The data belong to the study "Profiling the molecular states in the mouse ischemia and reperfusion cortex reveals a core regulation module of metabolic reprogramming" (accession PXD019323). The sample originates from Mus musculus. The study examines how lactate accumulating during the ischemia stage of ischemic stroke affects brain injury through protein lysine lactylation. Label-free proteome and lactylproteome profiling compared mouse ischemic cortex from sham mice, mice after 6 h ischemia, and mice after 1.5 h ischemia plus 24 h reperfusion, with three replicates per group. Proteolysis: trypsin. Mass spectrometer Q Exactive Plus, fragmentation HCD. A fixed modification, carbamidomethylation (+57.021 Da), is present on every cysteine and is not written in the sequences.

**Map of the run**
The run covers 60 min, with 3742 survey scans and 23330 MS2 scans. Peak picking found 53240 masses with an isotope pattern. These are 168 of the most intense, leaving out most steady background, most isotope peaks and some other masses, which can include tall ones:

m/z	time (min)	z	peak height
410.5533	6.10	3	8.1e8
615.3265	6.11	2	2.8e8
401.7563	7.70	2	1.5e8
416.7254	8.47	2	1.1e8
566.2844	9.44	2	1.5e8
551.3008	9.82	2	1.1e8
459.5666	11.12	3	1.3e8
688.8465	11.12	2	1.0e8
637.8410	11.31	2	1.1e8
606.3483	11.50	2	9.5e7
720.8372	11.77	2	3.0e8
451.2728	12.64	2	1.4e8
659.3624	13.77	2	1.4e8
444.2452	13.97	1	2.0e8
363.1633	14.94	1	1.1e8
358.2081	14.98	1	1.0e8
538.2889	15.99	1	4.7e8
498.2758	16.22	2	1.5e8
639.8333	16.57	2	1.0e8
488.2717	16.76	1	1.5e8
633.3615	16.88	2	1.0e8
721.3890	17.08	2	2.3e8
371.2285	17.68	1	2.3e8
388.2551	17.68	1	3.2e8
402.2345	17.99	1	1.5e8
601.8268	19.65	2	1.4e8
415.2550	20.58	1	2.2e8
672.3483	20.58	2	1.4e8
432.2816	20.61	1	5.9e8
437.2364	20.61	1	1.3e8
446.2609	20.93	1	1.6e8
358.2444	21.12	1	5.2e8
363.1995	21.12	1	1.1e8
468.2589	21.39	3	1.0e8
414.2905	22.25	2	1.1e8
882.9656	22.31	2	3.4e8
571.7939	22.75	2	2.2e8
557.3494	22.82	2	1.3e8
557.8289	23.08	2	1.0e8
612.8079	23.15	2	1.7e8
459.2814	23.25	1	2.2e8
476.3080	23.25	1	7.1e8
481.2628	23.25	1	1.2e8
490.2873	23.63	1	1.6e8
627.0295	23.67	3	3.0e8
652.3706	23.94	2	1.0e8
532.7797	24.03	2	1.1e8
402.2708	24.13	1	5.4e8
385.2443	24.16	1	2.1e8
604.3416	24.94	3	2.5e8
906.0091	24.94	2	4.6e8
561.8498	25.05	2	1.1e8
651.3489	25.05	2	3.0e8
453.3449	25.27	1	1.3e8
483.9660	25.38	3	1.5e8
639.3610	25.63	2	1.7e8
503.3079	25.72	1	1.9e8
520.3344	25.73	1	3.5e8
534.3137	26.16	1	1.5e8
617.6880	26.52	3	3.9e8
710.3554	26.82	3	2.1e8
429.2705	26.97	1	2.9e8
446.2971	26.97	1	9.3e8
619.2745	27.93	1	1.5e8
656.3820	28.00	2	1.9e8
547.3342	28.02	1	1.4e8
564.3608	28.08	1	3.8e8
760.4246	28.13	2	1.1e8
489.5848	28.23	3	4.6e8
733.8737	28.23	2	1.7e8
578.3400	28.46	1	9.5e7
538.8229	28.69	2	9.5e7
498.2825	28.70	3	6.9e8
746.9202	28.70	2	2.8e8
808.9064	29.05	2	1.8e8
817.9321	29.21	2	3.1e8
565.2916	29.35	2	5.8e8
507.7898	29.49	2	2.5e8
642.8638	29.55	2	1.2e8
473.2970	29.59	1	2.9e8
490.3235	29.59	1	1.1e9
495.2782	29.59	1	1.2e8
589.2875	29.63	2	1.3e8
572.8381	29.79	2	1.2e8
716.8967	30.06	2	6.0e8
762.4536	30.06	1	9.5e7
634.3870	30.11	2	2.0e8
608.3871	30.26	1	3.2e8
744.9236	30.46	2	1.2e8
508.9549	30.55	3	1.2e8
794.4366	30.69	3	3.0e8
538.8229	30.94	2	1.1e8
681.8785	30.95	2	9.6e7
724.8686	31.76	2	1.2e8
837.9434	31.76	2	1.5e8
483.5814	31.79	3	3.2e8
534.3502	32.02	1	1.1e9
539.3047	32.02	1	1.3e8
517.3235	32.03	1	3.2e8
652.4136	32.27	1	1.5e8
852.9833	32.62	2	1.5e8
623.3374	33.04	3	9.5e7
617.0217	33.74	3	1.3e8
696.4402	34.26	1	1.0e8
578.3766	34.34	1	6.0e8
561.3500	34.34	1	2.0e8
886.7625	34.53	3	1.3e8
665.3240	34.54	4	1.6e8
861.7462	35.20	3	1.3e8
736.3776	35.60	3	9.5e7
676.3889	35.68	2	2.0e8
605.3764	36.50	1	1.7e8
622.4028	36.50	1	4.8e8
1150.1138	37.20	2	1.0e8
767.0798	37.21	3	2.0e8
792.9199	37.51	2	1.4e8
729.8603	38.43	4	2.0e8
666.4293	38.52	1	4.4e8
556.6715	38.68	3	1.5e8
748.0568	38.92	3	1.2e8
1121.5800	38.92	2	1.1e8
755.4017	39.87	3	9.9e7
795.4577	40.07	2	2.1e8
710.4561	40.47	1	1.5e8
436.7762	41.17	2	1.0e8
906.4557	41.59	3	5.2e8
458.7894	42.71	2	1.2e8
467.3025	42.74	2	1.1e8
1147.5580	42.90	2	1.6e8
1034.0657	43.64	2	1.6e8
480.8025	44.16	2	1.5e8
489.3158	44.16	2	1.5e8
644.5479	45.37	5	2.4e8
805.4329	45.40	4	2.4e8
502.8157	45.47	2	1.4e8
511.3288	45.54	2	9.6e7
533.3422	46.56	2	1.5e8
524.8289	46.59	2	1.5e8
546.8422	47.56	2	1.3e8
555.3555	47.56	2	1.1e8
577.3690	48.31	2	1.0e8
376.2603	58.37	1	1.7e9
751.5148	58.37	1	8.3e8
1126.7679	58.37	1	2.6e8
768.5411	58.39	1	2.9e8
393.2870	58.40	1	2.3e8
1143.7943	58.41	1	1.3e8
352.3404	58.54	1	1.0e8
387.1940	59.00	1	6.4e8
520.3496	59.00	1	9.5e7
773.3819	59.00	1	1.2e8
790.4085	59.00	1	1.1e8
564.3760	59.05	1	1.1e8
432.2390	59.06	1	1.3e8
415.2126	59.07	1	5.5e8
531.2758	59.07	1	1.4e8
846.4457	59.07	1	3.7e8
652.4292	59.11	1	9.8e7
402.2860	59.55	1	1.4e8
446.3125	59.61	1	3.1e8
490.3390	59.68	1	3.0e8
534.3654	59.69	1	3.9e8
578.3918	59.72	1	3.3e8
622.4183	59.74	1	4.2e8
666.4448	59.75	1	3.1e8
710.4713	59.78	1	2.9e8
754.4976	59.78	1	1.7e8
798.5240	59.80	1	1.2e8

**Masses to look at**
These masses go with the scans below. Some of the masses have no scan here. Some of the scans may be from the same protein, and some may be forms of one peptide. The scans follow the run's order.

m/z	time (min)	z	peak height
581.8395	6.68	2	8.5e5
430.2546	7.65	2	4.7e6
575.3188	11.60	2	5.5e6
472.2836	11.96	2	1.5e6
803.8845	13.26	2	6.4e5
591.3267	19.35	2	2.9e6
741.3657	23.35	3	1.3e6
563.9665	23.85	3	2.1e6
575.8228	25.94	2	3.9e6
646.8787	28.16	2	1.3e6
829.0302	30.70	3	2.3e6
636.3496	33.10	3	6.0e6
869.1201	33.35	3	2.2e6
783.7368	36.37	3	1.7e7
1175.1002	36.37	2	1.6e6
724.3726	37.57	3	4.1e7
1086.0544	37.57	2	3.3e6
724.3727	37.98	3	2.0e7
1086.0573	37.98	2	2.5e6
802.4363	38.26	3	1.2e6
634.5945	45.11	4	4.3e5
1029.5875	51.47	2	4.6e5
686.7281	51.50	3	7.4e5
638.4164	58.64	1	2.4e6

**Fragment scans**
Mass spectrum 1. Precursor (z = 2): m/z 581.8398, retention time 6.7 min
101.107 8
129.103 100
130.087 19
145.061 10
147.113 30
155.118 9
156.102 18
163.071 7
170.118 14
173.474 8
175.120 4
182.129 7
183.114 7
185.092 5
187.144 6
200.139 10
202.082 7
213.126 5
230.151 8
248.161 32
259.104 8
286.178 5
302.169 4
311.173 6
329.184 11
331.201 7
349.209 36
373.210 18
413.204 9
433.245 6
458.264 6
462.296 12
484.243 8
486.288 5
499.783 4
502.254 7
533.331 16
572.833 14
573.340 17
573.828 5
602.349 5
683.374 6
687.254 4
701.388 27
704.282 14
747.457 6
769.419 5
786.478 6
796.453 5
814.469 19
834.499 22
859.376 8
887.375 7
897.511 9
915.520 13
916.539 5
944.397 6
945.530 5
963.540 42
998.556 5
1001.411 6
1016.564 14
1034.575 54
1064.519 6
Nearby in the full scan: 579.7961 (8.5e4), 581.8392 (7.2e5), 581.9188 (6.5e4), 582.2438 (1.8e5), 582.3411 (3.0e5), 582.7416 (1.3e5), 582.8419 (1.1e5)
Candidates:
* KAESK(+86.04)AITTK (0.75)
From: Histone H1.1 (H1-1, P43275), if the peptide is right
Interpreted peaks: 129.10 = y1-H2O, 1034.58 = y9, 963.54 = y8, 349.21 = y3, 248.16 = y2, 147.11 = y1, 701.39 = b6, 834.50 = y7, 130.09 = y1-NH3, 814.47 = b7, 373.21 = internal-SK(+86.04)A, 573.34 = precursor-H2O²⁺ iso1, 533.33 = y5, 572.83 = precursor-H2O²⁺, 1016.56 = b9, 915.52 = b8, 462.30 = y4, 329.18 = b3, 200.14 = b2, 897.51 = b8-H2O, 230.15 = y2-H2O, 101.11 = a1, 183.11 = b2-NH3, 331.20 = y3-H2O, 502.25 = internal-AESK(+86.04), 182.13 = b2-H2O, 786.48 = a7, 458.26 = b8²⁺, 311.17 = b3-H2O, 747.46 = y6, 683.37 = b6-H2O, 796.45 = b7-H2O, 945.53 = y8-H2O, 286.18 = internal-K(+86.04)A, 998.56 = b9-H2O, 499.78 = b9-H2O²⁺, 302.17 = internal-SK(+86.04)

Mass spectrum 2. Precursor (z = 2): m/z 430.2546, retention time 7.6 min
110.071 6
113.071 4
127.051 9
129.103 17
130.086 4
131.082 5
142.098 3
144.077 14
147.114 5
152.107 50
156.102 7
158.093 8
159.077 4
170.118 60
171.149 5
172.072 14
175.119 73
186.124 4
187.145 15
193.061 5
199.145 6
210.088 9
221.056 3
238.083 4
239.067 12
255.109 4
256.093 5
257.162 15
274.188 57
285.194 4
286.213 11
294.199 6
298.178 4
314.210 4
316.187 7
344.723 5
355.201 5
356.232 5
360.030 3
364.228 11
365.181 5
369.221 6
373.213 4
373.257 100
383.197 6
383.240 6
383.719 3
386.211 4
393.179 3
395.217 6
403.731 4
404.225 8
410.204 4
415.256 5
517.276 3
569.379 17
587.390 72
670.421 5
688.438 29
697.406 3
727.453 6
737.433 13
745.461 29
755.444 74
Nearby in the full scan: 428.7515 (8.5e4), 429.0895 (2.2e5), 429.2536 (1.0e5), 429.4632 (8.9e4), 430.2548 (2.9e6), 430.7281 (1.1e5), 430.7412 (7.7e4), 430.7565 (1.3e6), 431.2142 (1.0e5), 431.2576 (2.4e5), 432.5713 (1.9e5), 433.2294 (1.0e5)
Candidates:
* NGTK(+86.04)VVR (0.90)
From: Synapsin-2 (Syn2, Q64332)
Interpreted peaks: 373.26 = y3, 175.12 = y1, 587.39 = y4, 274.19 = y2, 688.44 = y5, 745.46 = y6, 569.38 = y4-H2O, 257.16 = y2-NH3, 144.08 = a2, 172.07 = b2, 286.21 = internal-K(+86.04)V-CO, 364.23 = y6-H2O²⁺, 158.09 = y1-NH3, 316.19 = internal-TK(+86.04), 727.45 = y6-H2O, 294.20 = y4²⁺, 199.15 = internal-VV, 171.15 = internal-VV-CO, 256.09 = b3-NH3, 356.23 = y3-NH3, 344.72 = y5²⁺, 415.26 = internal-TK(+86.04)V, 131.08 = internal-GT-CO, 670.42 = y5-H2O, 314.21 = internal-K(+86.04)V, 255.11 = b3-H2O, 159.08 = internal-GT, 298.18 = internal-TK(+86.04)-H2O

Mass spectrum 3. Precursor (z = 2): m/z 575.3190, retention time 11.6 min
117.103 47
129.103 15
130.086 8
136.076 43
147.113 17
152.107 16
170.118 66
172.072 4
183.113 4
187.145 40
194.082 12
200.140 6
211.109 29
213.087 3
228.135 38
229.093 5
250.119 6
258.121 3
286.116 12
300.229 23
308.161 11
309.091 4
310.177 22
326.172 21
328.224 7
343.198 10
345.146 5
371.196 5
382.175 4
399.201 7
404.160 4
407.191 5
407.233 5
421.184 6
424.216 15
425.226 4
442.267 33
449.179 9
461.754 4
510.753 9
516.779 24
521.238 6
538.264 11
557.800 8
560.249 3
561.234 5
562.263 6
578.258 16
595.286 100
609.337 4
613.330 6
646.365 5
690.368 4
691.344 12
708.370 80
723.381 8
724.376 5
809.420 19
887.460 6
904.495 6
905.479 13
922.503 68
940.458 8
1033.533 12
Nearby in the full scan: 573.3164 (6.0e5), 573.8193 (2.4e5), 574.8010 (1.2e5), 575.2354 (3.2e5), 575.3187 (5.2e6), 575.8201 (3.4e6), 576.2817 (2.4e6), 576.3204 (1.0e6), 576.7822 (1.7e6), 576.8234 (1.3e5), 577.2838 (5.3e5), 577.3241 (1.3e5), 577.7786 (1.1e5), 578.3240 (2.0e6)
Candidates:
* VQK(+86.04)IGNNYK (0.90)
From: Synapsin-2 (Syn2, Q64332)
Interpreted peaks: 595.29 = y5, 708.37 = y6, 922.50 = y7, 136.08 = Y immonium, 228.14 = b2, 442.27 = b3, 211.11 = b2-NH3, 300.23 = internal-K(+86.04)I-CO, 310.18 = y2, 147.11 = y1, 578.26 = y5-NH3, 424.22 = y3, 129.10 = y1-H2O, 905.48 = y7-NH3, 286.12 = internal-GNN, 691.34 = y6-NH3, 1033.53 = y8-NH3, 538.26 = y4, 343.20 = internal-QK(+86.04), 449.18 = internal-GNNY, 130.09 = y1-NH3, 399.20 = internal-IGNN, 328.22 = internal-K(+86.04)I, 521.24 = y4-NH3, 200.14 = a2, 407.19 = y3-NH3, 229.09 = internal-NN, 461.75 = y7²⁺, 172.07 = internal-GN

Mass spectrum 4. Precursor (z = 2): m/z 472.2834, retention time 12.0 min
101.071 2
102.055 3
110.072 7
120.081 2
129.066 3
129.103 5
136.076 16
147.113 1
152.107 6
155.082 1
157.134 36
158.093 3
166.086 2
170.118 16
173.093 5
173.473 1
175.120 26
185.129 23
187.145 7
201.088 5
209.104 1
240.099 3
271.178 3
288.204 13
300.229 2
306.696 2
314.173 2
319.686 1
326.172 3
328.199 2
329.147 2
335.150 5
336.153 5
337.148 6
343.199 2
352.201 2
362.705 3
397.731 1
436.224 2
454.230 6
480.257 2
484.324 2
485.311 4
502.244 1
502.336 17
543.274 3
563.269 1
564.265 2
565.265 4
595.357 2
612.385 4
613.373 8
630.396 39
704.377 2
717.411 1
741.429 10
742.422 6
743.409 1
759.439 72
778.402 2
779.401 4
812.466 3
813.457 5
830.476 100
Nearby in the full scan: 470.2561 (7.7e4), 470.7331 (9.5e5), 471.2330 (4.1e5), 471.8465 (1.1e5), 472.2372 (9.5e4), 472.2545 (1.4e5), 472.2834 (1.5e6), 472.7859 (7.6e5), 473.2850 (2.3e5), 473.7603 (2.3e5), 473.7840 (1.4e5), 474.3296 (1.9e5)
Candidates:
* IAEQK(+86.04)LR (0.90)
From: Small glutamine-rich tetratricopeptide repeat-containing protein beta (Sgtb, Q8VD33) (or a close relative)
Interpreted peaks: 830.48 = y6, 759.44 = y5, 630.40 = y4, 157.13 = a2, 175.12 = y1, 185.13 = b2, 502.34 = y3, 288.20 = y2, 741.43 = y5-H2O, 613.37 = y4-NH3, 201.09 = internal-AE, 813.46 = y6-NH3, 173.09 = internal-AE-CO, 612.39 = y4-H2O, 485.31 = y3-NH3, 812.47 = y6-H2O, 102.06 = E immonium, 158.09 = y1-NH3, 271.18 = y2-NH3, 329.15 = internal-AEQ, 314.17 = b3, 343.20 = internal-QK(+86.04), 484.32 = y3-H2O, 101.07 = Q immonium

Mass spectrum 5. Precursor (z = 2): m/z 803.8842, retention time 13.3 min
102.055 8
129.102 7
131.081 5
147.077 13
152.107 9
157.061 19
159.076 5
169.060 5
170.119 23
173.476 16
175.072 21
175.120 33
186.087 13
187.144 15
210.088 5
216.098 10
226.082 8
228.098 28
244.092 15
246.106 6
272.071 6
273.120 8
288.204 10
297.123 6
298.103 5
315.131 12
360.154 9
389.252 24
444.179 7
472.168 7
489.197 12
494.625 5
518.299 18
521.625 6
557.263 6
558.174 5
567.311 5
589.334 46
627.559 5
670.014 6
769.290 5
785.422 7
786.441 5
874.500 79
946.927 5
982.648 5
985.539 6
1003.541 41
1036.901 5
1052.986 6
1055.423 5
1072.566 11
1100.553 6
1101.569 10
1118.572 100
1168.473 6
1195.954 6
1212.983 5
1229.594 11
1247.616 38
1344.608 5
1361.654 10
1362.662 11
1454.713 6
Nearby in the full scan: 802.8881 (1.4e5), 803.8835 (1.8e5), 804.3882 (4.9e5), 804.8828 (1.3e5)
Candidates:
* SSANEDEAK(+86.04)AETIR (0.90)
From: Synapsin-2 (Syn2, Q64332)
Interpreted peaks: 1118.57 = y9, 874.50 = y7, 589.33 = y5, 1003.54 = y8, 1247.62 = y10, 175.12 = y1, 228.10 = b3-H2O, 389.25 = y3, 175.07 = b2, 157.06 = b2-H2O, 518.30 = y4, 244.09 = internal-NE, 147.08 = a2, 186.09 = internal-AN, 315.13 = internal-ANE, 489.20 = b5, 1229.59 = y10-H2O, 1362.66 = y11 iso1, 216.10 = internal-NE-CO, 1361.65 = y11, 288.20 = y2, 360.15 = b4, 102.06 = E immonium, 226.08 = internal-NE-H2O, 273.12 = internal-SAN, 472.17 = b5-NH3, 985.54 = y8-H2O, 297.12 = internal-ANE-H2O, 1100.55 = y9-H2O, 246.11 = b3, 159.08 = internal-SA, 786.44 = y6-NH3, 131.08 = internal-SA-CO

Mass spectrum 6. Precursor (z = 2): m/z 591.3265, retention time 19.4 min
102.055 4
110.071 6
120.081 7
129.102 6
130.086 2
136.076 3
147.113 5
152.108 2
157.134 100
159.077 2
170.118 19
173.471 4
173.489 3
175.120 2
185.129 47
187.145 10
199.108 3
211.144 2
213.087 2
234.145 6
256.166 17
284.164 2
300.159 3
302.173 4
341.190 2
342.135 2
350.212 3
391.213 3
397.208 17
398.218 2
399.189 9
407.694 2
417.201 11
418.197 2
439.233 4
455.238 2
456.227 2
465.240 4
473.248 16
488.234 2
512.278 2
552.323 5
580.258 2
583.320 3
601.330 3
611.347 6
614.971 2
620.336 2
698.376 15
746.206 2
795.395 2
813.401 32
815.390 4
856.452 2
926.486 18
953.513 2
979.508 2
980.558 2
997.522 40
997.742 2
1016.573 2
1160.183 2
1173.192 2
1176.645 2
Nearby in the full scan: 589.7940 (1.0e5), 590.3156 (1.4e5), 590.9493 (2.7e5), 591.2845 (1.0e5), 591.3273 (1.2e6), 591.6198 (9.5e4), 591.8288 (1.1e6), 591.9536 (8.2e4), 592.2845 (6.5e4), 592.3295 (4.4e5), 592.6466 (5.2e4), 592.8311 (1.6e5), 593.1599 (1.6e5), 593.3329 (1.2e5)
Candidates:
* AIAIDSK(+86.04)YSK (0.90)
From: Small glutamine-rich tetratricopeptide repeat-containing protein beta (Sgtb, Q8VD33)
Interpreted peaks: 157.13 = a2, 185.13 = b2, 997.52 = y8, 813.40 = y6, 926.49 = y7, 256.17 = b3, 397.21 = y3, 698.38 = y5, 417.20 = internal-DSK(+86.04), 399.19 = internal-DSK(+86.04)-H2O, 234.15 = y2, 129.10 = y1-H2O, 611.35 = y4, 147.11 = y1, 302.17 = internal-SK(+86.04), 136.08 = Y immonium, 979.51 = y8-H2O, 130.09 = y1-NH3, 795.40 = y6-H2O, 455.24 = y7-NH3²⁺

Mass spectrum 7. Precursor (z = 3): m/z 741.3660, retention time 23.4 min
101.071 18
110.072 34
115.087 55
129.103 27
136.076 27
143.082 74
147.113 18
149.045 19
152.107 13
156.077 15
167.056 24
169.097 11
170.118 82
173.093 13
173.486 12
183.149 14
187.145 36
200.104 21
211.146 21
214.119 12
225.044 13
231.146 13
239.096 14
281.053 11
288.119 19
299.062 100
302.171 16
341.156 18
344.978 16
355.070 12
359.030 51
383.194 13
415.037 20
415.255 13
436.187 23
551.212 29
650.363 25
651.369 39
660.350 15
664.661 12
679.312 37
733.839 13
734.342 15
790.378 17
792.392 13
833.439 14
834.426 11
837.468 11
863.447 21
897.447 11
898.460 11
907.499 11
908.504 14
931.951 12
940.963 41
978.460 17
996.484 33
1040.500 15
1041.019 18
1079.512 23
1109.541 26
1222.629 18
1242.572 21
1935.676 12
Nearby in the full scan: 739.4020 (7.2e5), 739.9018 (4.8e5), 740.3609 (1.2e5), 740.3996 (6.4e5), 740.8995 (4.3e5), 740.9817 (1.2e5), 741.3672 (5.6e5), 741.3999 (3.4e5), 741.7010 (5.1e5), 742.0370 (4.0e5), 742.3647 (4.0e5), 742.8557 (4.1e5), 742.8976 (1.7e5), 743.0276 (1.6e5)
Candidates:
* AAAQSK(+86.04)LSHYTDAIKDCEK (0.90)
From: Small glutamine-rich tetratricopeptide repeat-containing protein beta (Sgtb, Q8VD33)
Interpreted peaks: 143.08 = b2, 115.09 = a2, 940.96 = y15²⁺, 679.31 = y5, 110.07 = H immonium, 996.48 = y16-NH3²⁺, 551.21 = y4, 136.08 = Y immonium, 129.10 = y1-H2O, 1079.51 = y9, 436.19 = y3, 1242.57 = y10, 288.12 = internal-TDA, 147.11 = y1, 101.07 = Q immonium, 978.46 = y8, 790.38 = y13²⁺, 734.34 = y12²⁺ iso1, 1040.50 = y17²⁺, 415.26 = internal-SK(+86.04)L, 733.84 = y12²⁺, 792.39 = y6, 214.12 = b3, 931.95 = y15-H2O²⁺, 897.45 = y14²⁺

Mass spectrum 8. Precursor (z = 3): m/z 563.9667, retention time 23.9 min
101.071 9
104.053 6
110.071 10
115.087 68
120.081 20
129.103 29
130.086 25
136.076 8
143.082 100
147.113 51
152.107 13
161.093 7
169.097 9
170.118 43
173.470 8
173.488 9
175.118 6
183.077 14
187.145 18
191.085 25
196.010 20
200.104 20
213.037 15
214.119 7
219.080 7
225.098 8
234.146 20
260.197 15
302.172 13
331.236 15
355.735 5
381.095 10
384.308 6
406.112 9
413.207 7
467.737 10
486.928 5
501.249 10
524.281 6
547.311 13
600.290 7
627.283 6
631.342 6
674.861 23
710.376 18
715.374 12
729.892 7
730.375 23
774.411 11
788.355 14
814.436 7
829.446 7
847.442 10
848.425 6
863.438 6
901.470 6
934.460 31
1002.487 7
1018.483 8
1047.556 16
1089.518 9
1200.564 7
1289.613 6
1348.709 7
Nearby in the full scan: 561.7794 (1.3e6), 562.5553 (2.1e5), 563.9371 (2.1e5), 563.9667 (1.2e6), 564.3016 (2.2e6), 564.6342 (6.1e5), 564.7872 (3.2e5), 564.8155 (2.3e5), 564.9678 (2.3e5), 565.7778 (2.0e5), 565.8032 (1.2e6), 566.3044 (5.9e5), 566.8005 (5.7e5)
Relative to scan 7, this peptide measures about 532.20 Da lighter. Shared peaks include scan 7's b2, b3 and y1. Shifted by that mass, divided by the ion's charge: scan 7's y6 to 260.20 (y2 here), y9 to 547.31 (y5 here), y10 to 710.38 (y6 here), y12²⁺ to 467.74 (y8²⁺ here), y13²⁺ to 524.28 (y9²⁺ here).
Candidates:
* AAAQSK(+86.04)LSHYTDAIK (0.90)
From: Small glutamine-rich tetratricopeptide repeat-containing protein beta (Sgtb, Q8VD33)
Interpreted peaks: 143.08 = b2, 115.09 = a2, 147.11 = y1, 934.46 = y8, 129.10 = y1-H2O, 130.09 = y1-NH3, 674.86 = y11²⁺, 730.38 = y12-NH3²⁺, 200.10 = internal-AQ, 710.38 = y6, 1047.56 = y9, 260.20 = y2, 331.24 = y3, 547.31 = y5, 302.17 = internal-SK(+86.04), 774.41 = y13²⁺, 110.07 = H immonium, 847.44 = y7, 467.74 = y8²⁺, 501.25 = internal-LSHY, 101.07 = Q immonium, 225.10 = internal-SH, 136.08 = Y immonium, 1348.71 = y11, 729.89 = y12-H2O²⁺, 214.12 = b3, 631.34 = y10²⁺, 524.28 = y9²⁺

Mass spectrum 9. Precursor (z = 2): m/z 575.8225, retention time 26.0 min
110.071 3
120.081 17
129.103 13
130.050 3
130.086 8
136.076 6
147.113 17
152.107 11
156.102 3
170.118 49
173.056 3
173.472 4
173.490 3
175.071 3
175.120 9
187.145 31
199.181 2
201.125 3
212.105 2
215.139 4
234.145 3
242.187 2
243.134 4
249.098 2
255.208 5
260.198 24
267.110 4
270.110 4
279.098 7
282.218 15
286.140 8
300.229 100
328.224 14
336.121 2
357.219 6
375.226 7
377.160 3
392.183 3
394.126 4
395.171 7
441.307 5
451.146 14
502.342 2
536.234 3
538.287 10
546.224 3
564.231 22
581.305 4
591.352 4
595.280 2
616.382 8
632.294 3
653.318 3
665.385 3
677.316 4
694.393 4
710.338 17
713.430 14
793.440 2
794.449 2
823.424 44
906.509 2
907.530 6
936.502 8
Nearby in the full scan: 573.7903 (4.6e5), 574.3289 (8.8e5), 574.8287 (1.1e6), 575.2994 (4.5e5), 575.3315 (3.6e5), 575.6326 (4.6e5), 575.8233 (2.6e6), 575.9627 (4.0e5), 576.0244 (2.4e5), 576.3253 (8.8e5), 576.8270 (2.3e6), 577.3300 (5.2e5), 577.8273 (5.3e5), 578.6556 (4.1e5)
Candidates:
* K(+86.04)ILGDYDIK (0.90)
From: Synapsin-2 (Syn2, Q64332)
Interpreted peaks: 300.23 = a2, 823.42 = y7, 187.15 = a1, 260.20 = y2, 710.34 = y6, 147.11 = y1, 328.22 = b2, 451.15 = internal-GDYD, 129.10 = y1-H2O, 538.29 = y4, 936.50 = y8, 286.14 = internal-LGD, 130.09 = y1-NH3, 279.10 = internal-DY, 375.23 = y3, 136.08 = Y immonium, 357.22 = y3-H2O, 441.31 = b3, 394.13 = internal-DYD, 392.18 = internal-YDI, 173.06 = internal-GD, 653.32 = y5, 242.19 = y2-H2O, 336.12 = internal-GDY

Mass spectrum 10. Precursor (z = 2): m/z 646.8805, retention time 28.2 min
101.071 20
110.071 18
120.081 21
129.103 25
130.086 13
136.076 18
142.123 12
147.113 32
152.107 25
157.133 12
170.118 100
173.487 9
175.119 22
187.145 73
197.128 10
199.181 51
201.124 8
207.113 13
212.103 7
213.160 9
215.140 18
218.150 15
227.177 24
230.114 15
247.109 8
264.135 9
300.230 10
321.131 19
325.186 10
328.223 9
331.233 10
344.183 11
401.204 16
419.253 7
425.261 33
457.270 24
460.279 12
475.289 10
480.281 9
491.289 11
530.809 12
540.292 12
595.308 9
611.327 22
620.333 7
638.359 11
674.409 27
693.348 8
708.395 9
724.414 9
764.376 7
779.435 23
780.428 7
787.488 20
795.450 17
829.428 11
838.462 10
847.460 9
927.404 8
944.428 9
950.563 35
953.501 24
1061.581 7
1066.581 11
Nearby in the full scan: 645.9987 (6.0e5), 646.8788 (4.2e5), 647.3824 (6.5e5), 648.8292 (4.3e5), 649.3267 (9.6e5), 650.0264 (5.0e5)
Candidates:
* LTQYLK(+86.04)EIAK (0.90)
From: Ubiquitin-like domain-containing CTD phosphatase 1 (Ublcp1, Q8BGR9)
Interpreted peaks: 187.15 = a2, 950.56 = y7, 147.11 = y1, 674.41 = y5, 129.10 = y1-H2O, 457.27 = internal-LK(+86.04)E, 101.07 = Q immonium, 787.49 = y6, 136.08 = Y immonium, 215.14 = b2, 218.15 = y2, 130.09 = y1-NH3, 460.28 = y4, 530.81 = y8-H2O²⁺, 491.29 = internal-YLK(+86.04), 638.36 = precursor-NH3²⁺, 197.13 = b2-H2O, 331.23 = y3, 325.19 = b3-H2O, 201.12 = y2-NH3, 1061.58 = y8-NH3, 620.33 = internal-YLK(+86.04)E

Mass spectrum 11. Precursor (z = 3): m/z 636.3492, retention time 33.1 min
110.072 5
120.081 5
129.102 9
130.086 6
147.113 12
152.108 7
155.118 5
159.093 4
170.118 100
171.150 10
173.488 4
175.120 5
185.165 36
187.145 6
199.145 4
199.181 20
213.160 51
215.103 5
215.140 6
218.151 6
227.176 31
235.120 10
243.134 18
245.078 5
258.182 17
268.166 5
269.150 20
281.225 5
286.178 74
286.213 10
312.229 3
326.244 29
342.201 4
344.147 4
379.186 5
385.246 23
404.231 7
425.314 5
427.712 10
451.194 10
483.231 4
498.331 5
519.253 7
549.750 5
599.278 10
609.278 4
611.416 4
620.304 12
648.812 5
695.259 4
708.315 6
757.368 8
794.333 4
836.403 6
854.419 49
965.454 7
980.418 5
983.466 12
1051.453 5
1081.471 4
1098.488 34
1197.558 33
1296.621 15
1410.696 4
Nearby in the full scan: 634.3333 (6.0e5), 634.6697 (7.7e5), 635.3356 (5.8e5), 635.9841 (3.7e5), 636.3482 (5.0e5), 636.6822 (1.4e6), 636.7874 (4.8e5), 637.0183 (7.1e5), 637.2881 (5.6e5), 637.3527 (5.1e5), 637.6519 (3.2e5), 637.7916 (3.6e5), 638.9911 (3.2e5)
Candidates:
* AK(+86.04)VLLVVDEPHTDWAK (0.90)
From: Synapsin-2 (Syn2, Q64332)
Interpreted peaks: 286.18 = b2, 213.16 = internal-VL, 854.42 = y7, 185.17 = internal-VL-CO, 1098.49 = y9, 1197.56 = y10, 227.18 = internal-LL, 326.24 = internal-VLL, 385.25 = b3, 199.18 = internal-LL-CO, 269.15 = b2-NH3, 258.18 = a2, 1296.62 = y11, 983.47 = y8, 147.11 = y1, 620.30 = y5, 171.15 = internal-VV-CO, 235.12 = internal-PH, 451.19 = internal-PHTD, 427.71 = y7²⁺, 599.28 = y10²⁺, 129.10 = y1-H2O, 757.37 = y6, 404.23 = y3, 519.25 = y4, 965.45 = y8-H2O, 130.09 = y1-NH3, 708.32 = internal-PHTDWA, 218.15 = y2, 836.40 = y7-H2O, 110.07 = H immonium, 379.19 = y6²⁺, 245.08 = internal-DE, 549.75 = y9²⁺, 215.10 = internal-VD, 498.33 = b4, 425.31 = internal-VLLV, 648.81 = y11²⁺, 268.17 = b2-H2O, 159.09 = W immonium, 199.15 = internal-VV, 611.42 = b5, 344.15 = internal-VDE, 483.23 = y8-H2O²⁺, 1081.47 = y9-NH3, 312.23 = internal-LVV

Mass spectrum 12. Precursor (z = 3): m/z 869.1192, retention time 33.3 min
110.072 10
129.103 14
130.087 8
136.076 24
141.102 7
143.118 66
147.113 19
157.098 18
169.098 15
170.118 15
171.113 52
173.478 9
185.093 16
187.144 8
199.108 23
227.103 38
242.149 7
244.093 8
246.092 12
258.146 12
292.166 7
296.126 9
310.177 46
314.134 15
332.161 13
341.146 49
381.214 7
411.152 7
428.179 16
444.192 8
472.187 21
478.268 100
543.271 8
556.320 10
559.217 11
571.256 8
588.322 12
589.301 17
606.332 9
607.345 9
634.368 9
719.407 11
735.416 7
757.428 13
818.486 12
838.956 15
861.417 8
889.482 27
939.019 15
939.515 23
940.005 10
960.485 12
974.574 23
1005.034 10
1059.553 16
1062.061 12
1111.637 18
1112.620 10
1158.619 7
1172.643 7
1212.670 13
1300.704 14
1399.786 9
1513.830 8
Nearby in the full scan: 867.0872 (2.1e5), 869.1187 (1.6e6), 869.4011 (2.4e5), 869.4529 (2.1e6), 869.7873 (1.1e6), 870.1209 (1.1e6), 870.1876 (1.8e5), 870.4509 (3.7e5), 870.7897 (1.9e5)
Candidates:
* AVSPENMVTYSK(+86.04)THGVVIQPAYK (0.90)
From: OX-2 membrane glycoprotein (Cd200, O54901)
Interpreted peaks: 478.27 = y4, 143.12 = a2, 171.11 = b2, 341.15 = internal-PEN, 310.18 = y2, 227.10 = internal-PE, 889.48 = y15²⁺, 136.08 = Y immonium, 199.11 = internal-PE-CO, 974.57 = y9, 939.52 = y16²⁺ iso1, 472.19 = internal-PENM, 147.11 = y1, 157.10 = internal-GV, 1111.64 = y10, 589.30 = y5-NH3, 185.09 = internal-SP, 428.18 = internal-SPEN, 939.02 = y16²⁺, 838.96 = y14²⁺, 169.10 = internal-PA, 314.13 = internal-SPE, 129.10 = y1-H2O, 1212.67 = y11, 757.43 = y13²⁺, 332.16 = internal-PAY, 258.15 = b3, 818.49 = y7, 246.09 = internal-NM, 719.41 = y6, 110.07 = H immonium, 556.32 = y10²⁺, 296.13 = internal-SPE-H2O, 606.33 = y5, 571.26 = internal-PENMV, 130.09 = y1-NH3, 244.09 = internal-EN, 1513.83 = y13, 242.15 = internal-IQ, 141.10 = internal-PA-CO, 292.17 = y2-H2O, 381.21 = y3

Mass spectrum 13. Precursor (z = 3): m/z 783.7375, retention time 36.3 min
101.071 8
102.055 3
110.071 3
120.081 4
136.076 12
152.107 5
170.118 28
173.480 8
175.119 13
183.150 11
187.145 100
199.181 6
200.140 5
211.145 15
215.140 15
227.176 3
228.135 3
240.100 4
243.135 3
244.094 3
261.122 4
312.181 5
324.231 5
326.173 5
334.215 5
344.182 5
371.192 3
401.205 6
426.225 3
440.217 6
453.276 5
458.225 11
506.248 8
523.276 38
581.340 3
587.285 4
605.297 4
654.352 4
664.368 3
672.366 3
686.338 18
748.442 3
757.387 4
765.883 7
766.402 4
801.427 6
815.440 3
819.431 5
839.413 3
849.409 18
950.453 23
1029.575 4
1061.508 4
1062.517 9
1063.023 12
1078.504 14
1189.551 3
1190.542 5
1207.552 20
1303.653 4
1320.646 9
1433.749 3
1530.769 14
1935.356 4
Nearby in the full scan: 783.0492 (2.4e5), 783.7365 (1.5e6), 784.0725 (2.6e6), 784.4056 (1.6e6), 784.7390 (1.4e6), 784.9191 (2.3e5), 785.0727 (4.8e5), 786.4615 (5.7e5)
Candidates:
* TLGGEK(+86.04)FPLIEQTYYPNHR (0.90)
From: Synapsin-2 (Syn2, Q64332)
Interpreted peaks: 187.15 = a2, 523.28 = y4, 950.45 = y7, 1207.55 = y9, 686.34 = y5, 849.41 = y6, 215.14 = b2, 211.15 = internal-PL, 1530.77 = y12, 1078.50 = y8, 175.12 = y1, 136.08 = Y immonium, 458.23 = b5, 183.15 = internal-PL-CO, 1320.65 = y10, 101.07 = Q immonium, 506.25 = y4-NH3, 765.88 = y12²⁺, 199.18 = internal-LI-CO, 401.21 = b7-H2O²⁺, 801.43 = b7-H2O, 440.22 = b5-H2O, 819.43 = b7, 1190.54 = y9-NH3, 326.17 = internal-EK(+86.04)-H2O, 453.28 = internal-PLIE, 324.23 = internal-PLI, 344.18 = internal-EK(+86.04), 312.18 = y2, 654.35 = b6-H2O, 120.08 = F immonium, 1029.58 = b9, 757.39 = y12-NH3²⁺, 426.23 = y3, 243.14 = internal-IE, 110.07 = H immonium, 1189.55 = y9-H2O, 227.18 = internal-LI, 371.19 = internal-IEQ, 839.41 = y13²⁺, 228.14 = internal-LGG, 244.09 = internal-GGE, 102.06 = E immonium, 672.37 = b6

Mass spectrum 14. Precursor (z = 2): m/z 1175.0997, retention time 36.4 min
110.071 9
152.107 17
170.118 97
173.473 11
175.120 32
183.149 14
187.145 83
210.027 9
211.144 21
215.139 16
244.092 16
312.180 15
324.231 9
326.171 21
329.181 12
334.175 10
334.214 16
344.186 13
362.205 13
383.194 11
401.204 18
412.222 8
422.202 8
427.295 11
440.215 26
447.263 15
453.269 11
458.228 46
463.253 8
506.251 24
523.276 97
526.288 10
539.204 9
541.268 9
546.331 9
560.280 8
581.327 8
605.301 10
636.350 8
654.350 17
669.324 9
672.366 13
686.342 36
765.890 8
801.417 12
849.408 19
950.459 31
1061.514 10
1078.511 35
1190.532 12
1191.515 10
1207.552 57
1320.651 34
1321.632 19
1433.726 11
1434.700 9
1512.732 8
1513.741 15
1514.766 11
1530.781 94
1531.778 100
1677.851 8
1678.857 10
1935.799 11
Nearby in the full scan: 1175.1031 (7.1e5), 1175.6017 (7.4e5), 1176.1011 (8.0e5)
The same neutral mass as scan 13, in a different charge state and at about the same time. The peaks in common include scan 13's y5, y6, y7, y8, y9, y10, y12 and y12²⁺.
Candidates:
* TLGGEK(+86.04)FPLIEQTYYPNHR (0.90)
From: Synapsin-2 (Syn2, Q64332)
Interpreted peaks: 1531.78 = y12 iso1, 523.28 = y4, 1530.78 = y12, 187.15 = a2, 1207.55 = y9, 458.23 = b5, 686.34 = y5, 1078.51 = y8, 1320.65 = y10, 175.12 = y1, 950.46 = y7, 440.22 = b5-H2O, 506.25 = y4-NH3, 326.17 = internal-EK(+86.04)-H2O, 211.14 = internal-PL, 849.41 = y6, 401.20 = internal-GEK(+86.04), 654.35 = b6-H2O, 215.14 = b2, 244.09 = internal-GGE, 312.18 = y2, 1513.74 = y12-NH3, 183.15 = internal-PL-CO, 344.19 = internal-EK(+86.04), 672.37 = b6, 1190.53 = y9-NH3, 329.18 = b4, 801.42 = b7-H2O, 1433.73 = y11, 383.19 = internal-GEK(+86.04)-H2O, 1678.86 = y13 iso1, 669.32 = y5-NH3, 110.07 = H immonium, 324.23 = internal-PLI, 1677.85 = y13, 636.35 = b11²⁺, 765.89 = y12²⁺

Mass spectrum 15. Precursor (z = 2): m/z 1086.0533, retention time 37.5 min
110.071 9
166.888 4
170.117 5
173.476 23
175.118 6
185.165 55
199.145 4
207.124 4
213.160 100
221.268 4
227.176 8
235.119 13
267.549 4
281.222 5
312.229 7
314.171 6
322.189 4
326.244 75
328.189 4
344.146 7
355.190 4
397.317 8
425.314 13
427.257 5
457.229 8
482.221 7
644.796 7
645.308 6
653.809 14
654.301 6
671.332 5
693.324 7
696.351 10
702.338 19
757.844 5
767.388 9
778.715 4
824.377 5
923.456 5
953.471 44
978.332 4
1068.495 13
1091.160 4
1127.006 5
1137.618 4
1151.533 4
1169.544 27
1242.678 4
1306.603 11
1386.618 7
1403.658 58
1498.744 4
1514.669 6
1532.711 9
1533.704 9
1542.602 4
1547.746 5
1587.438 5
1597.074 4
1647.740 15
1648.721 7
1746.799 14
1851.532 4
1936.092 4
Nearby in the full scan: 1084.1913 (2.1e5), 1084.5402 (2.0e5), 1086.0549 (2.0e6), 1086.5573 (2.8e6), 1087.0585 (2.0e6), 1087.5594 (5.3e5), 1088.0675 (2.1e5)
Candidates:
* VLLVVDEPHTDWAK(+86.04)CFR (0.90)
From: Synapsin-2 (Syn2, Q64332)
Interpreted peaks: 213.16 = b2, 326.24 = b3, 1403.66 = y10, 185.17 = a2, 953.47 = y6, 1169.54 = y8, 702.34 = y10²⁺, 1647.74 = y12, 653.81 = y9²⁺, 1746.80 = y13, 235.12 = internal-PH, 425.31 = b4, 1068.50 = y7, 1306.60 = y9, 696.35 = y4, 1533.70 = y11 iso1, 110.07 = H immonium, 767.39 = y5, 1532.71 = y11, 227.18 = internal-LL, 397.32 = a4, 644.80 = y9-H2O²⁺, 312.23 = internal-LVV, 693.32 = y10-H2O²⁺, 1386.62 = y10-NH3, 482.22 = y3, 344.15 = internal-VDE, 314.17 = internal-VVD, 175.12 = y1, 1514.67 = y11-H2O, 824.38 = y12²⁺, 757.84 = y11-H2O²⁺, 427.26 = internal-LVVD, 199.15 = internal-VV, 207.12 = internal-PH-CO, 1151.53 = y8-H2O, 322.19 = y2

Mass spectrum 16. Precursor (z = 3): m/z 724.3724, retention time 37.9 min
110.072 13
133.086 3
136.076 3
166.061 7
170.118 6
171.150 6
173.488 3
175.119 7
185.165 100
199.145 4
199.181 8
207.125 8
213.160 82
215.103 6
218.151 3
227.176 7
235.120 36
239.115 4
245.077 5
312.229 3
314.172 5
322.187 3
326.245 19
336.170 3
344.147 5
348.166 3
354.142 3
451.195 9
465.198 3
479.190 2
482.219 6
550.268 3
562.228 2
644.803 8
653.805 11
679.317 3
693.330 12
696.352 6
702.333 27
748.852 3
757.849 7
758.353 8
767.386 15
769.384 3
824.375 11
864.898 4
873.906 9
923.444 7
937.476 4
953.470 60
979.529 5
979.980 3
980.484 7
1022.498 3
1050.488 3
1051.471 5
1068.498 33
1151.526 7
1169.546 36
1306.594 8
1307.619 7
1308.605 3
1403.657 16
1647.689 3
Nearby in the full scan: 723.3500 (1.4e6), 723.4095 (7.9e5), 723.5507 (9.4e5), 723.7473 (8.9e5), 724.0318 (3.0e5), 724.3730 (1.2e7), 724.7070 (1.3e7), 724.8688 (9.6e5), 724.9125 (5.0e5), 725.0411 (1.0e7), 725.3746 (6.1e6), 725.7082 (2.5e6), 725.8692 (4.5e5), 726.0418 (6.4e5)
Same neutral mass as scan 15, in a different charge state and at about the same time. The peaks in common include that scan's y6, y7, y8, y9, y9²⁺, y10, y10²⁺ and y12²⁺.
Candidates:
* VLLVVDEPHTDWAK(+86.04)CFR (0.90)
From: Synapsin-2 (Syn2, Q64332)
Interpreted peaks: 185.17 = a2, 213.16 = b2, 953.47 = y6, 235.12 = internal-PH, 1169.55 = y8, 1068.50 = y7, 702.33 = y10²⁺, 326.25 = b3, 1403.66 = y10, 767.39 = y5, 110.07 = H immonium, 693.33 = y10-H2O²⁺, 653.81 = y9²⁺, 824.38 = y12²⁺, 873.91 = y13²⁺, 451.20 = internal-PHTD, 644.80 = y9-H2O²⁺, 207.13 = internal-PH-CO, 199.18 = internal-LL-CO, 1306.59 = y9, 758.35 = y11-H2O²⁺ iso1, 175.12 = y1, 1151.53 = y8-H2O, 923.44 = y14²⁺, 757.85 = y11-H2O²⁺, 227.18 = internal-LL, 482.22 = y3, 171.15 = internal-VV-CO, 215.10 = internal-VD, 696.35 = y4, 1051.47 = y7-NH3, 344.15 = internal-VDE, 245.08 = internal-DE, 314.17 = internal-VVD, 864.90 = y13-H2O²⁺, 199.15 = internal-VV, 239.12 = internal-HT, 322.19 = y2, 1050.49 = y7-H2O, 336.17 = internal-PHT, 465.20 = y3-NH3, 354.14 = internal-HTD, 979.98 = y15²⁺, 312.23 = internal-LVV, 479.19 = internal-DEPH

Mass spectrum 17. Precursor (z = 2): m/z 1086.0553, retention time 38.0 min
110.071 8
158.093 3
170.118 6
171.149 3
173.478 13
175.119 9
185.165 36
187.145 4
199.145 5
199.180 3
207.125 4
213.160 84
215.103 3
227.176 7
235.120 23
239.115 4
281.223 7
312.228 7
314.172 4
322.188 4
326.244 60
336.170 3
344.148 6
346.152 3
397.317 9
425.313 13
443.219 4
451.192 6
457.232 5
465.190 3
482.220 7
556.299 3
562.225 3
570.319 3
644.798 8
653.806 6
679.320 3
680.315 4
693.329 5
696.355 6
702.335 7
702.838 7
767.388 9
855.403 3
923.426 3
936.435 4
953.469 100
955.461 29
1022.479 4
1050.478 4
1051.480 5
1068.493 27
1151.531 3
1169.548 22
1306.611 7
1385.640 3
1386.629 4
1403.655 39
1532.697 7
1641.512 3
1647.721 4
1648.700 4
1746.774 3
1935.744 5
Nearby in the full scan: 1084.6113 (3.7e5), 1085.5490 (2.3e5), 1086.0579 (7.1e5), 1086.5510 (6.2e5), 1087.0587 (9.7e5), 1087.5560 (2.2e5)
Same neutral mass as scan 16, in a different charge state and at about the same time. The peaks in common include that scan's y6, y7, y8, y9, y9²⁺, y10, y10²⁺ and y14²⁺.
Candidates:
* VLLVVDEPHTDWAK(+86.04)CFR (0.90)
From: Synapsin-2 (Syn2, Q64332)
Interpreted peaks: 953.47 = y6, 213.16 = b2, 326.24 = b3, 1403.66 = y10, 185.17 = a2, 1068.49 = y7, 235.12 = internal-PH, 1169.55 = y8, 425.31 = b4, 175.12 = y1, 767.39 = y5, 397.32 = a4, 110.07 = H immonium, 644.80 = y9-H2O²⁺, 702.84 = y10²⁺ iso1, 702.34 = y10²⁺, 482.22 = y3, 1532.70 = y11, 312.23 = internal-LVV, 1306.61 = y9, 227.18 = internal-LL, 653.81 = y9²⁺, 696.36 = y4, 344.15 = internal-VDE, 451.19 = internal-PHTD, 693.33 = y10-H2O²⁺, 199.15 = internal-VV, 1051.48 = y7-NH3, 1647.72 = y12, 322.19 = y2, 1050.48 = y7-H2O, 314.17 = internal-VVD, 239.12 = internal-HT, 936.44 = y6-NH3, 207.13 = internal-PH-CO, 1386.63 = y10-NH3, 171.15 = internal-VV-CO, 215.10 = internal-VD, 679.32 = y4-NH3, 923.43 = y14²⁺, 1385.64 = y10-H2O, 1151.53 = y8-H2O, 465.19 = y3-NH3, 158.09 = y1-NH3, 199.18 = internal-LL-CO, 336.17 = internal-PHT

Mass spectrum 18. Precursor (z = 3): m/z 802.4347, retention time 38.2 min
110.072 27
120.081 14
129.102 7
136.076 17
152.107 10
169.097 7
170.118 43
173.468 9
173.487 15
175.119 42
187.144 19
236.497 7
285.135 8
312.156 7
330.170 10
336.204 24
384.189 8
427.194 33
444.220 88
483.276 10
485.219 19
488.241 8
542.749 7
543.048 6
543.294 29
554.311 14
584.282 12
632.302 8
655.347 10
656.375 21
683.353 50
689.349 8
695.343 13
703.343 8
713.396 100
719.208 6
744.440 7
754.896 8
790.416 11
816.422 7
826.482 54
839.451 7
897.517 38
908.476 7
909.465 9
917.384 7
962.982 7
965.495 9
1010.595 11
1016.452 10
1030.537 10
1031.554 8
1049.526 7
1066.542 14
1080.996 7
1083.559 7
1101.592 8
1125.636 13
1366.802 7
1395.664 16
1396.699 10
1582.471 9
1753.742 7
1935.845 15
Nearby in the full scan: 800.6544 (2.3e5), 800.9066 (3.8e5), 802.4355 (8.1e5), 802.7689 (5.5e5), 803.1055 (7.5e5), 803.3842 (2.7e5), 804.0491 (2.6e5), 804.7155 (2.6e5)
Candidates:
* VVHFAEPGAGTK(+86.04)DLALGLVPGDR (0.90)
From: Unconventional myosin-XVIIIa (Myo18a, Q9JMH9)
Interpreted peaks: 713.40 = y7, 444.22 = y4, 826.48 = y8, 683.35 = b6, 175.12 = y1, 897.52 = y9, 427.19 = y4-NH3, 543.29 = y5, 110.07 = H immonium, 336.20 = b3, 656.38 = y6, 485.22 = internal-HFAE, 1066.54 = b11, 120.08 = F immonium, 554.31 = b5, 1125.64 = y11, 790.42 = b15²⁺, 1010.60 = y10, 330.17 = internal-K(+86.04)D, 483.28 = b4, 965.50 = b10, 689.35 = b13-H2O²⁺, 754.90 = b14²⁺, 285.14 = internal-HF, 488.24 = internal-GTK(+86.04)D, 384.19 = internal-PGAGT, 908.48 = b9

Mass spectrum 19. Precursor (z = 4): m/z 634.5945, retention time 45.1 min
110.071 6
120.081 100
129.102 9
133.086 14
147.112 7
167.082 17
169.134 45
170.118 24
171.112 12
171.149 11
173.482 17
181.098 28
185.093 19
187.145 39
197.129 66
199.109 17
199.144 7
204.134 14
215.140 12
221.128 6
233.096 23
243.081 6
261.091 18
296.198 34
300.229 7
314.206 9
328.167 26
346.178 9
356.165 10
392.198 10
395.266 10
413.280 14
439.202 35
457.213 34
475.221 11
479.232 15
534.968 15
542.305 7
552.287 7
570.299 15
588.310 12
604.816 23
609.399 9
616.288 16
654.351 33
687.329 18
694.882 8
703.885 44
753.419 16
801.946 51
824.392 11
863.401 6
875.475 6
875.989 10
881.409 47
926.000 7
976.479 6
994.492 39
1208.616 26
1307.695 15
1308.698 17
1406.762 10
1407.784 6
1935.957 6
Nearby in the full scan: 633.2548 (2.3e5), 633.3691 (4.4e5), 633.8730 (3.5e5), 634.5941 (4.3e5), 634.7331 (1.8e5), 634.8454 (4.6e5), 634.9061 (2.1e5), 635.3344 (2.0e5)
Candidates:
* EMLTLPTFPVVVK(+86.04)IGHAHSGMGK (0.90)
From: Synapsin-2 (Syn2, Q64332)
Interpreted peaks: 120.08 = F immonium, 197.13 = internal-PV, 801.95 = y15²⁺, 881.41 = y9, 169.13 = internal-PV-CO, 703.89 = y13²⁺, 994.49 = y10, 187.15 = internal-LT-CO, 457.21 = b4-H2O, 296.20 = internal-PVV, 654.35 = y12²⁺, 181.10 = internal-PT-H2O, 1208.62 = y11, 604.82 = y11²⁺, 233.10 = a2, 261.09 = b2, 687.33 = y7, 199.11 = internal-PT, 1308.70 = y12 iso1, 753.42 = y14²⁺, 616.29 = y6, 570.30 = b5-H2O, 479.23 = y5, 1307.70 = y12, 534.97 = y15³⁺, 204.13 = y2, 413.28 = internal-VVK(+86.04), 171.11 = internal-IG, 588.31 = b5, 215.14 = internal-LT, 171.15 = internal-VV-CO, 824.39 = y8, 475.22 = b4, 395.27 = internal-PVVV, 392.20 = y4, 1406.76 = y13, 356.17 = b3-H2O, 314.21 = internal-VK(+86.04), 609.40 = internal-PVVVK(+86.04), 346.18 = a3, 129.10 = y1-H2O, 694.88 = y13-H2O²⁺, 147.11 = y1, 926.00 = y17²⁺, 199.14 = internal-VV, 875.48 = y16²⁺, 863.40 = y9-H2O, 976.48 = y10-H2O, 243.08 = b2-H2O, 110.07 = H immonium

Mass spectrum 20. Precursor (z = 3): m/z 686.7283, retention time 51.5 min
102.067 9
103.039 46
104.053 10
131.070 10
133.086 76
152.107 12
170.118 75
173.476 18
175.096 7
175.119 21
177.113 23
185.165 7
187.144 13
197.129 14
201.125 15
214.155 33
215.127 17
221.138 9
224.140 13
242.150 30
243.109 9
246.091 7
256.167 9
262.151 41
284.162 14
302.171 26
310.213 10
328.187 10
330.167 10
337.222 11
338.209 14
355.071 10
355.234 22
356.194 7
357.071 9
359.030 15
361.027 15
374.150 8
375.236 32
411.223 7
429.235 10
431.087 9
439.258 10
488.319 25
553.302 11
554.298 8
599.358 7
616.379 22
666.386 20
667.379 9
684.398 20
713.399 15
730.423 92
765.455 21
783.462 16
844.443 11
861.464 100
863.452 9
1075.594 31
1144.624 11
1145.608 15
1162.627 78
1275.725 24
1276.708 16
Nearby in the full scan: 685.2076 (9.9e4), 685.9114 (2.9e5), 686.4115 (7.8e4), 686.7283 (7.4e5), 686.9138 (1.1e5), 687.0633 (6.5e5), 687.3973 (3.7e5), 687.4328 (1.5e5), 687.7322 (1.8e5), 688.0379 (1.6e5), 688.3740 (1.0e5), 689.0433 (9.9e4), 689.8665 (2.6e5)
Candidates:
* QLITDLVISK(+86.04)MNQLLSR (0.90)
From: Synapsin-2 (Syn2, Q64332)
Interpreted peaks: 861.46 = y7, 730.42 = y6, 1162.63 = y9, 262.15 = y2, 214.16 = a2, 375.24 = y3, 1075.59 = y8, 242.15 = b2, 302.17 = internal-SK(+86.04), 488.32 = y4, 616.38 = y5, 355.23 = b3, 175.12 = y1, 765.46 = b7-H2O, 666.39 = b6-H2O, 684.40 = b6, 783.46 = b7, 201.13 = internal-IS, 713.40 = y6-NH3, 1145.61 = y9-NH3, 284.16 = internal-SK(+86.04)-H2O, 338.21 = b3-NH3, 224.14 = b2-H2O, 553.30 = b5-H2O, 337.22 = b3-H2O, 844.44 = y7-NH3, 1144.62 = y9-H2O, 330.17 = internal-ITD, 328.19 = internal-DLV, 104.05 = M immonium, 429.24 = internal-TDLV, 439.26 = b4-NH3, 243.11 = internal-NQ, 374.15 = internal-MNQ, 599.36 = b10²⁺, 246.09 = internal-MN, 356.19 = internal-NQL

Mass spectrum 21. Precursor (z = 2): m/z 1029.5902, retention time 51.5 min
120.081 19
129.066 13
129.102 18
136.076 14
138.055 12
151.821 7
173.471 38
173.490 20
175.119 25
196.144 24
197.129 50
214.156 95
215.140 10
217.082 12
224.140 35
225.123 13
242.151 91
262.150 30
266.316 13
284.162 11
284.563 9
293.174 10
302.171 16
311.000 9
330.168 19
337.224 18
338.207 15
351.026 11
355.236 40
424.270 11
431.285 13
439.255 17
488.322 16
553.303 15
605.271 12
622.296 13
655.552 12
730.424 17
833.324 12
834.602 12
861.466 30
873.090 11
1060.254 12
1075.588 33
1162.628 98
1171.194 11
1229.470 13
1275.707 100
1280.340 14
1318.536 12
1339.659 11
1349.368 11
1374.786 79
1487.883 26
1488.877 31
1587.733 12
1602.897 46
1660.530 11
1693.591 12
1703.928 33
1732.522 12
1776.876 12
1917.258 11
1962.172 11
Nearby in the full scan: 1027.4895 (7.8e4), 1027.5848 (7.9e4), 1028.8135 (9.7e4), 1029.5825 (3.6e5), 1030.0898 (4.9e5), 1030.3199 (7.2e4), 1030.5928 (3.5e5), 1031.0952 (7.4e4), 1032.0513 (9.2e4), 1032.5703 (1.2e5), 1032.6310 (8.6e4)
The same neutral mass as scan 20, at another charge and at about the same time. Shared peaks include that scan's b3, y1, y2, y4, y6, y7, y8 and y9.
Candidates:
* QLITDLVISK(+86.04)MNQLLSR (0.90)
From: Synapsin-2 (Syn2, Q64332)
Interpreted peaks: 1275.71 = y10, 1162.63 = y9, 214.16 = a2, 242.15 = b2, 1374.79 = y11, 197.13 = internal-IT-H2O, 1602.90 = y13, 355.24 = b3, 224.14 = b2-H2O, 1703.93 = y14, 1075.59 = y8, 1488.88 = y12 iso1, 861.47 = y7, 262.15 = y2, 1487.88 = y12, 175.12 = y1, 330.17 = internal-ITD, 337.22 = b3-H2O, 439.26 = b4-NH3, 730.42 = y6, 302.17 = internal-SK(+86.04), 488.32 = y4, 553.30 = b5-H2O, 338.21 = b3-NH3, 225.12 = b2-NH3, 217.08 = internal-TD, 284.16 = internal-SK(+86.04)-H2O, 215.14 = internal-IT

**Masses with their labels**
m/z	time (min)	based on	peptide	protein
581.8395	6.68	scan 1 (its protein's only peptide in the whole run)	KAESK(+86.04)AITTK (uncertain)	H1-1, if the peptide is right (rests on one peptide)
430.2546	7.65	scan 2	NGTK(+86.04)VVR	Syn2
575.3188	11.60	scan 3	VQK(+86.04)IGNNYK	Syn2
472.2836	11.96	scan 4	IAEQK(+86.04)LR	Sgtb (or a close relative)
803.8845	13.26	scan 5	SSANEDEAK(+86.04)AETIR	Syn2
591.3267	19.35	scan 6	AIAIDSK(+86.04)YSK	Sgtb
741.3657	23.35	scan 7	AAAQSK(+86.04)LSHYTDAIKDCEK	Sgtb
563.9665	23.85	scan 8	AAAQSK(+86.04)LSHYTDAIK	Sgtb
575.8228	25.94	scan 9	K(+86.04)ILGDYDIK	Syn2
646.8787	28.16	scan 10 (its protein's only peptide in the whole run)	LTQYLK(+86.04)EIAK	Ublcp1 (rests on one peptide)
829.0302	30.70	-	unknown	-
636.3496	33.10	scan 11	AK(+86.04)VLLVVDEPHTDWAK	Syn2
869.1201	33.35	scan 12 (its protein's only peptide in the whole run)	AVSPENMVTYSK(+86.04)THGVVIQPAYK	Cd200 (rests on one peptide)
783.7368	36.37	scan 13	TLGGEK(+86.04)FPLIEQTYYPNHR	Syn2
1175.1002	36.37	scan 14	TLGGEK(+86.04)FPLIEQTYYPNHR	Syn2
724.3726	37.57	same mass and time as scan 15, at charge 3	VLLVVDEPHTDWAK(+86.04)CFR	Syn2
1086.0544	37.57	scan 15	VLLVVDEPHTDWAK(+86.04)CFR	Syn2
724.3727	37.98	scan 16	VLLVVDEPHTDWAK(+86.04)CFR	Syn2
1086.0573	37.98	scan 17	VLLVVDEPHTDWAK(+86.04)CFR	Syn2
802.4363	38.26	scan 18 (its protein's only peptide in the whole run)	VVHFAEPGAGTK(+86.04)DLALGLVPGDR	Myo18a (rests on one peptide)
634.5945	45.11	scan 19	EMLTLPTFPVVVK(+86.04)IGHAHSGMGK	Syn2
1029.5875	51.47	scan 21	QLITDLVISK(+86.04)MNQLLSR	Syn2
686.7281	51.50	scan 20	QLITDLVISK(+86.04)MNQLLSR	Syn2
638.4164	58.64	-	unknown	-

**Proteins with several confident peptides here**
- Scans 2, 3, 5, 9, 11, 13, 14, 15, 16, 17, 19, 20 and 21: 9 peptides of Synapsin-2 (Syn2, Q64332). These scans cover residues 114-132, 135-143, 171-177, 239-280, 317-325, 405-421 and 561-574 of its 586 residues.
- Scans 4, 6, 7 and 8: 4 peptides of Small glutamine-rich tetratricopeptide repeat-containing protein beta (Sgtb, Q8VD33). These scans cover residues 126-154 and 195-201 of its 304 residues. 1 of the peptides could also come from a close relative.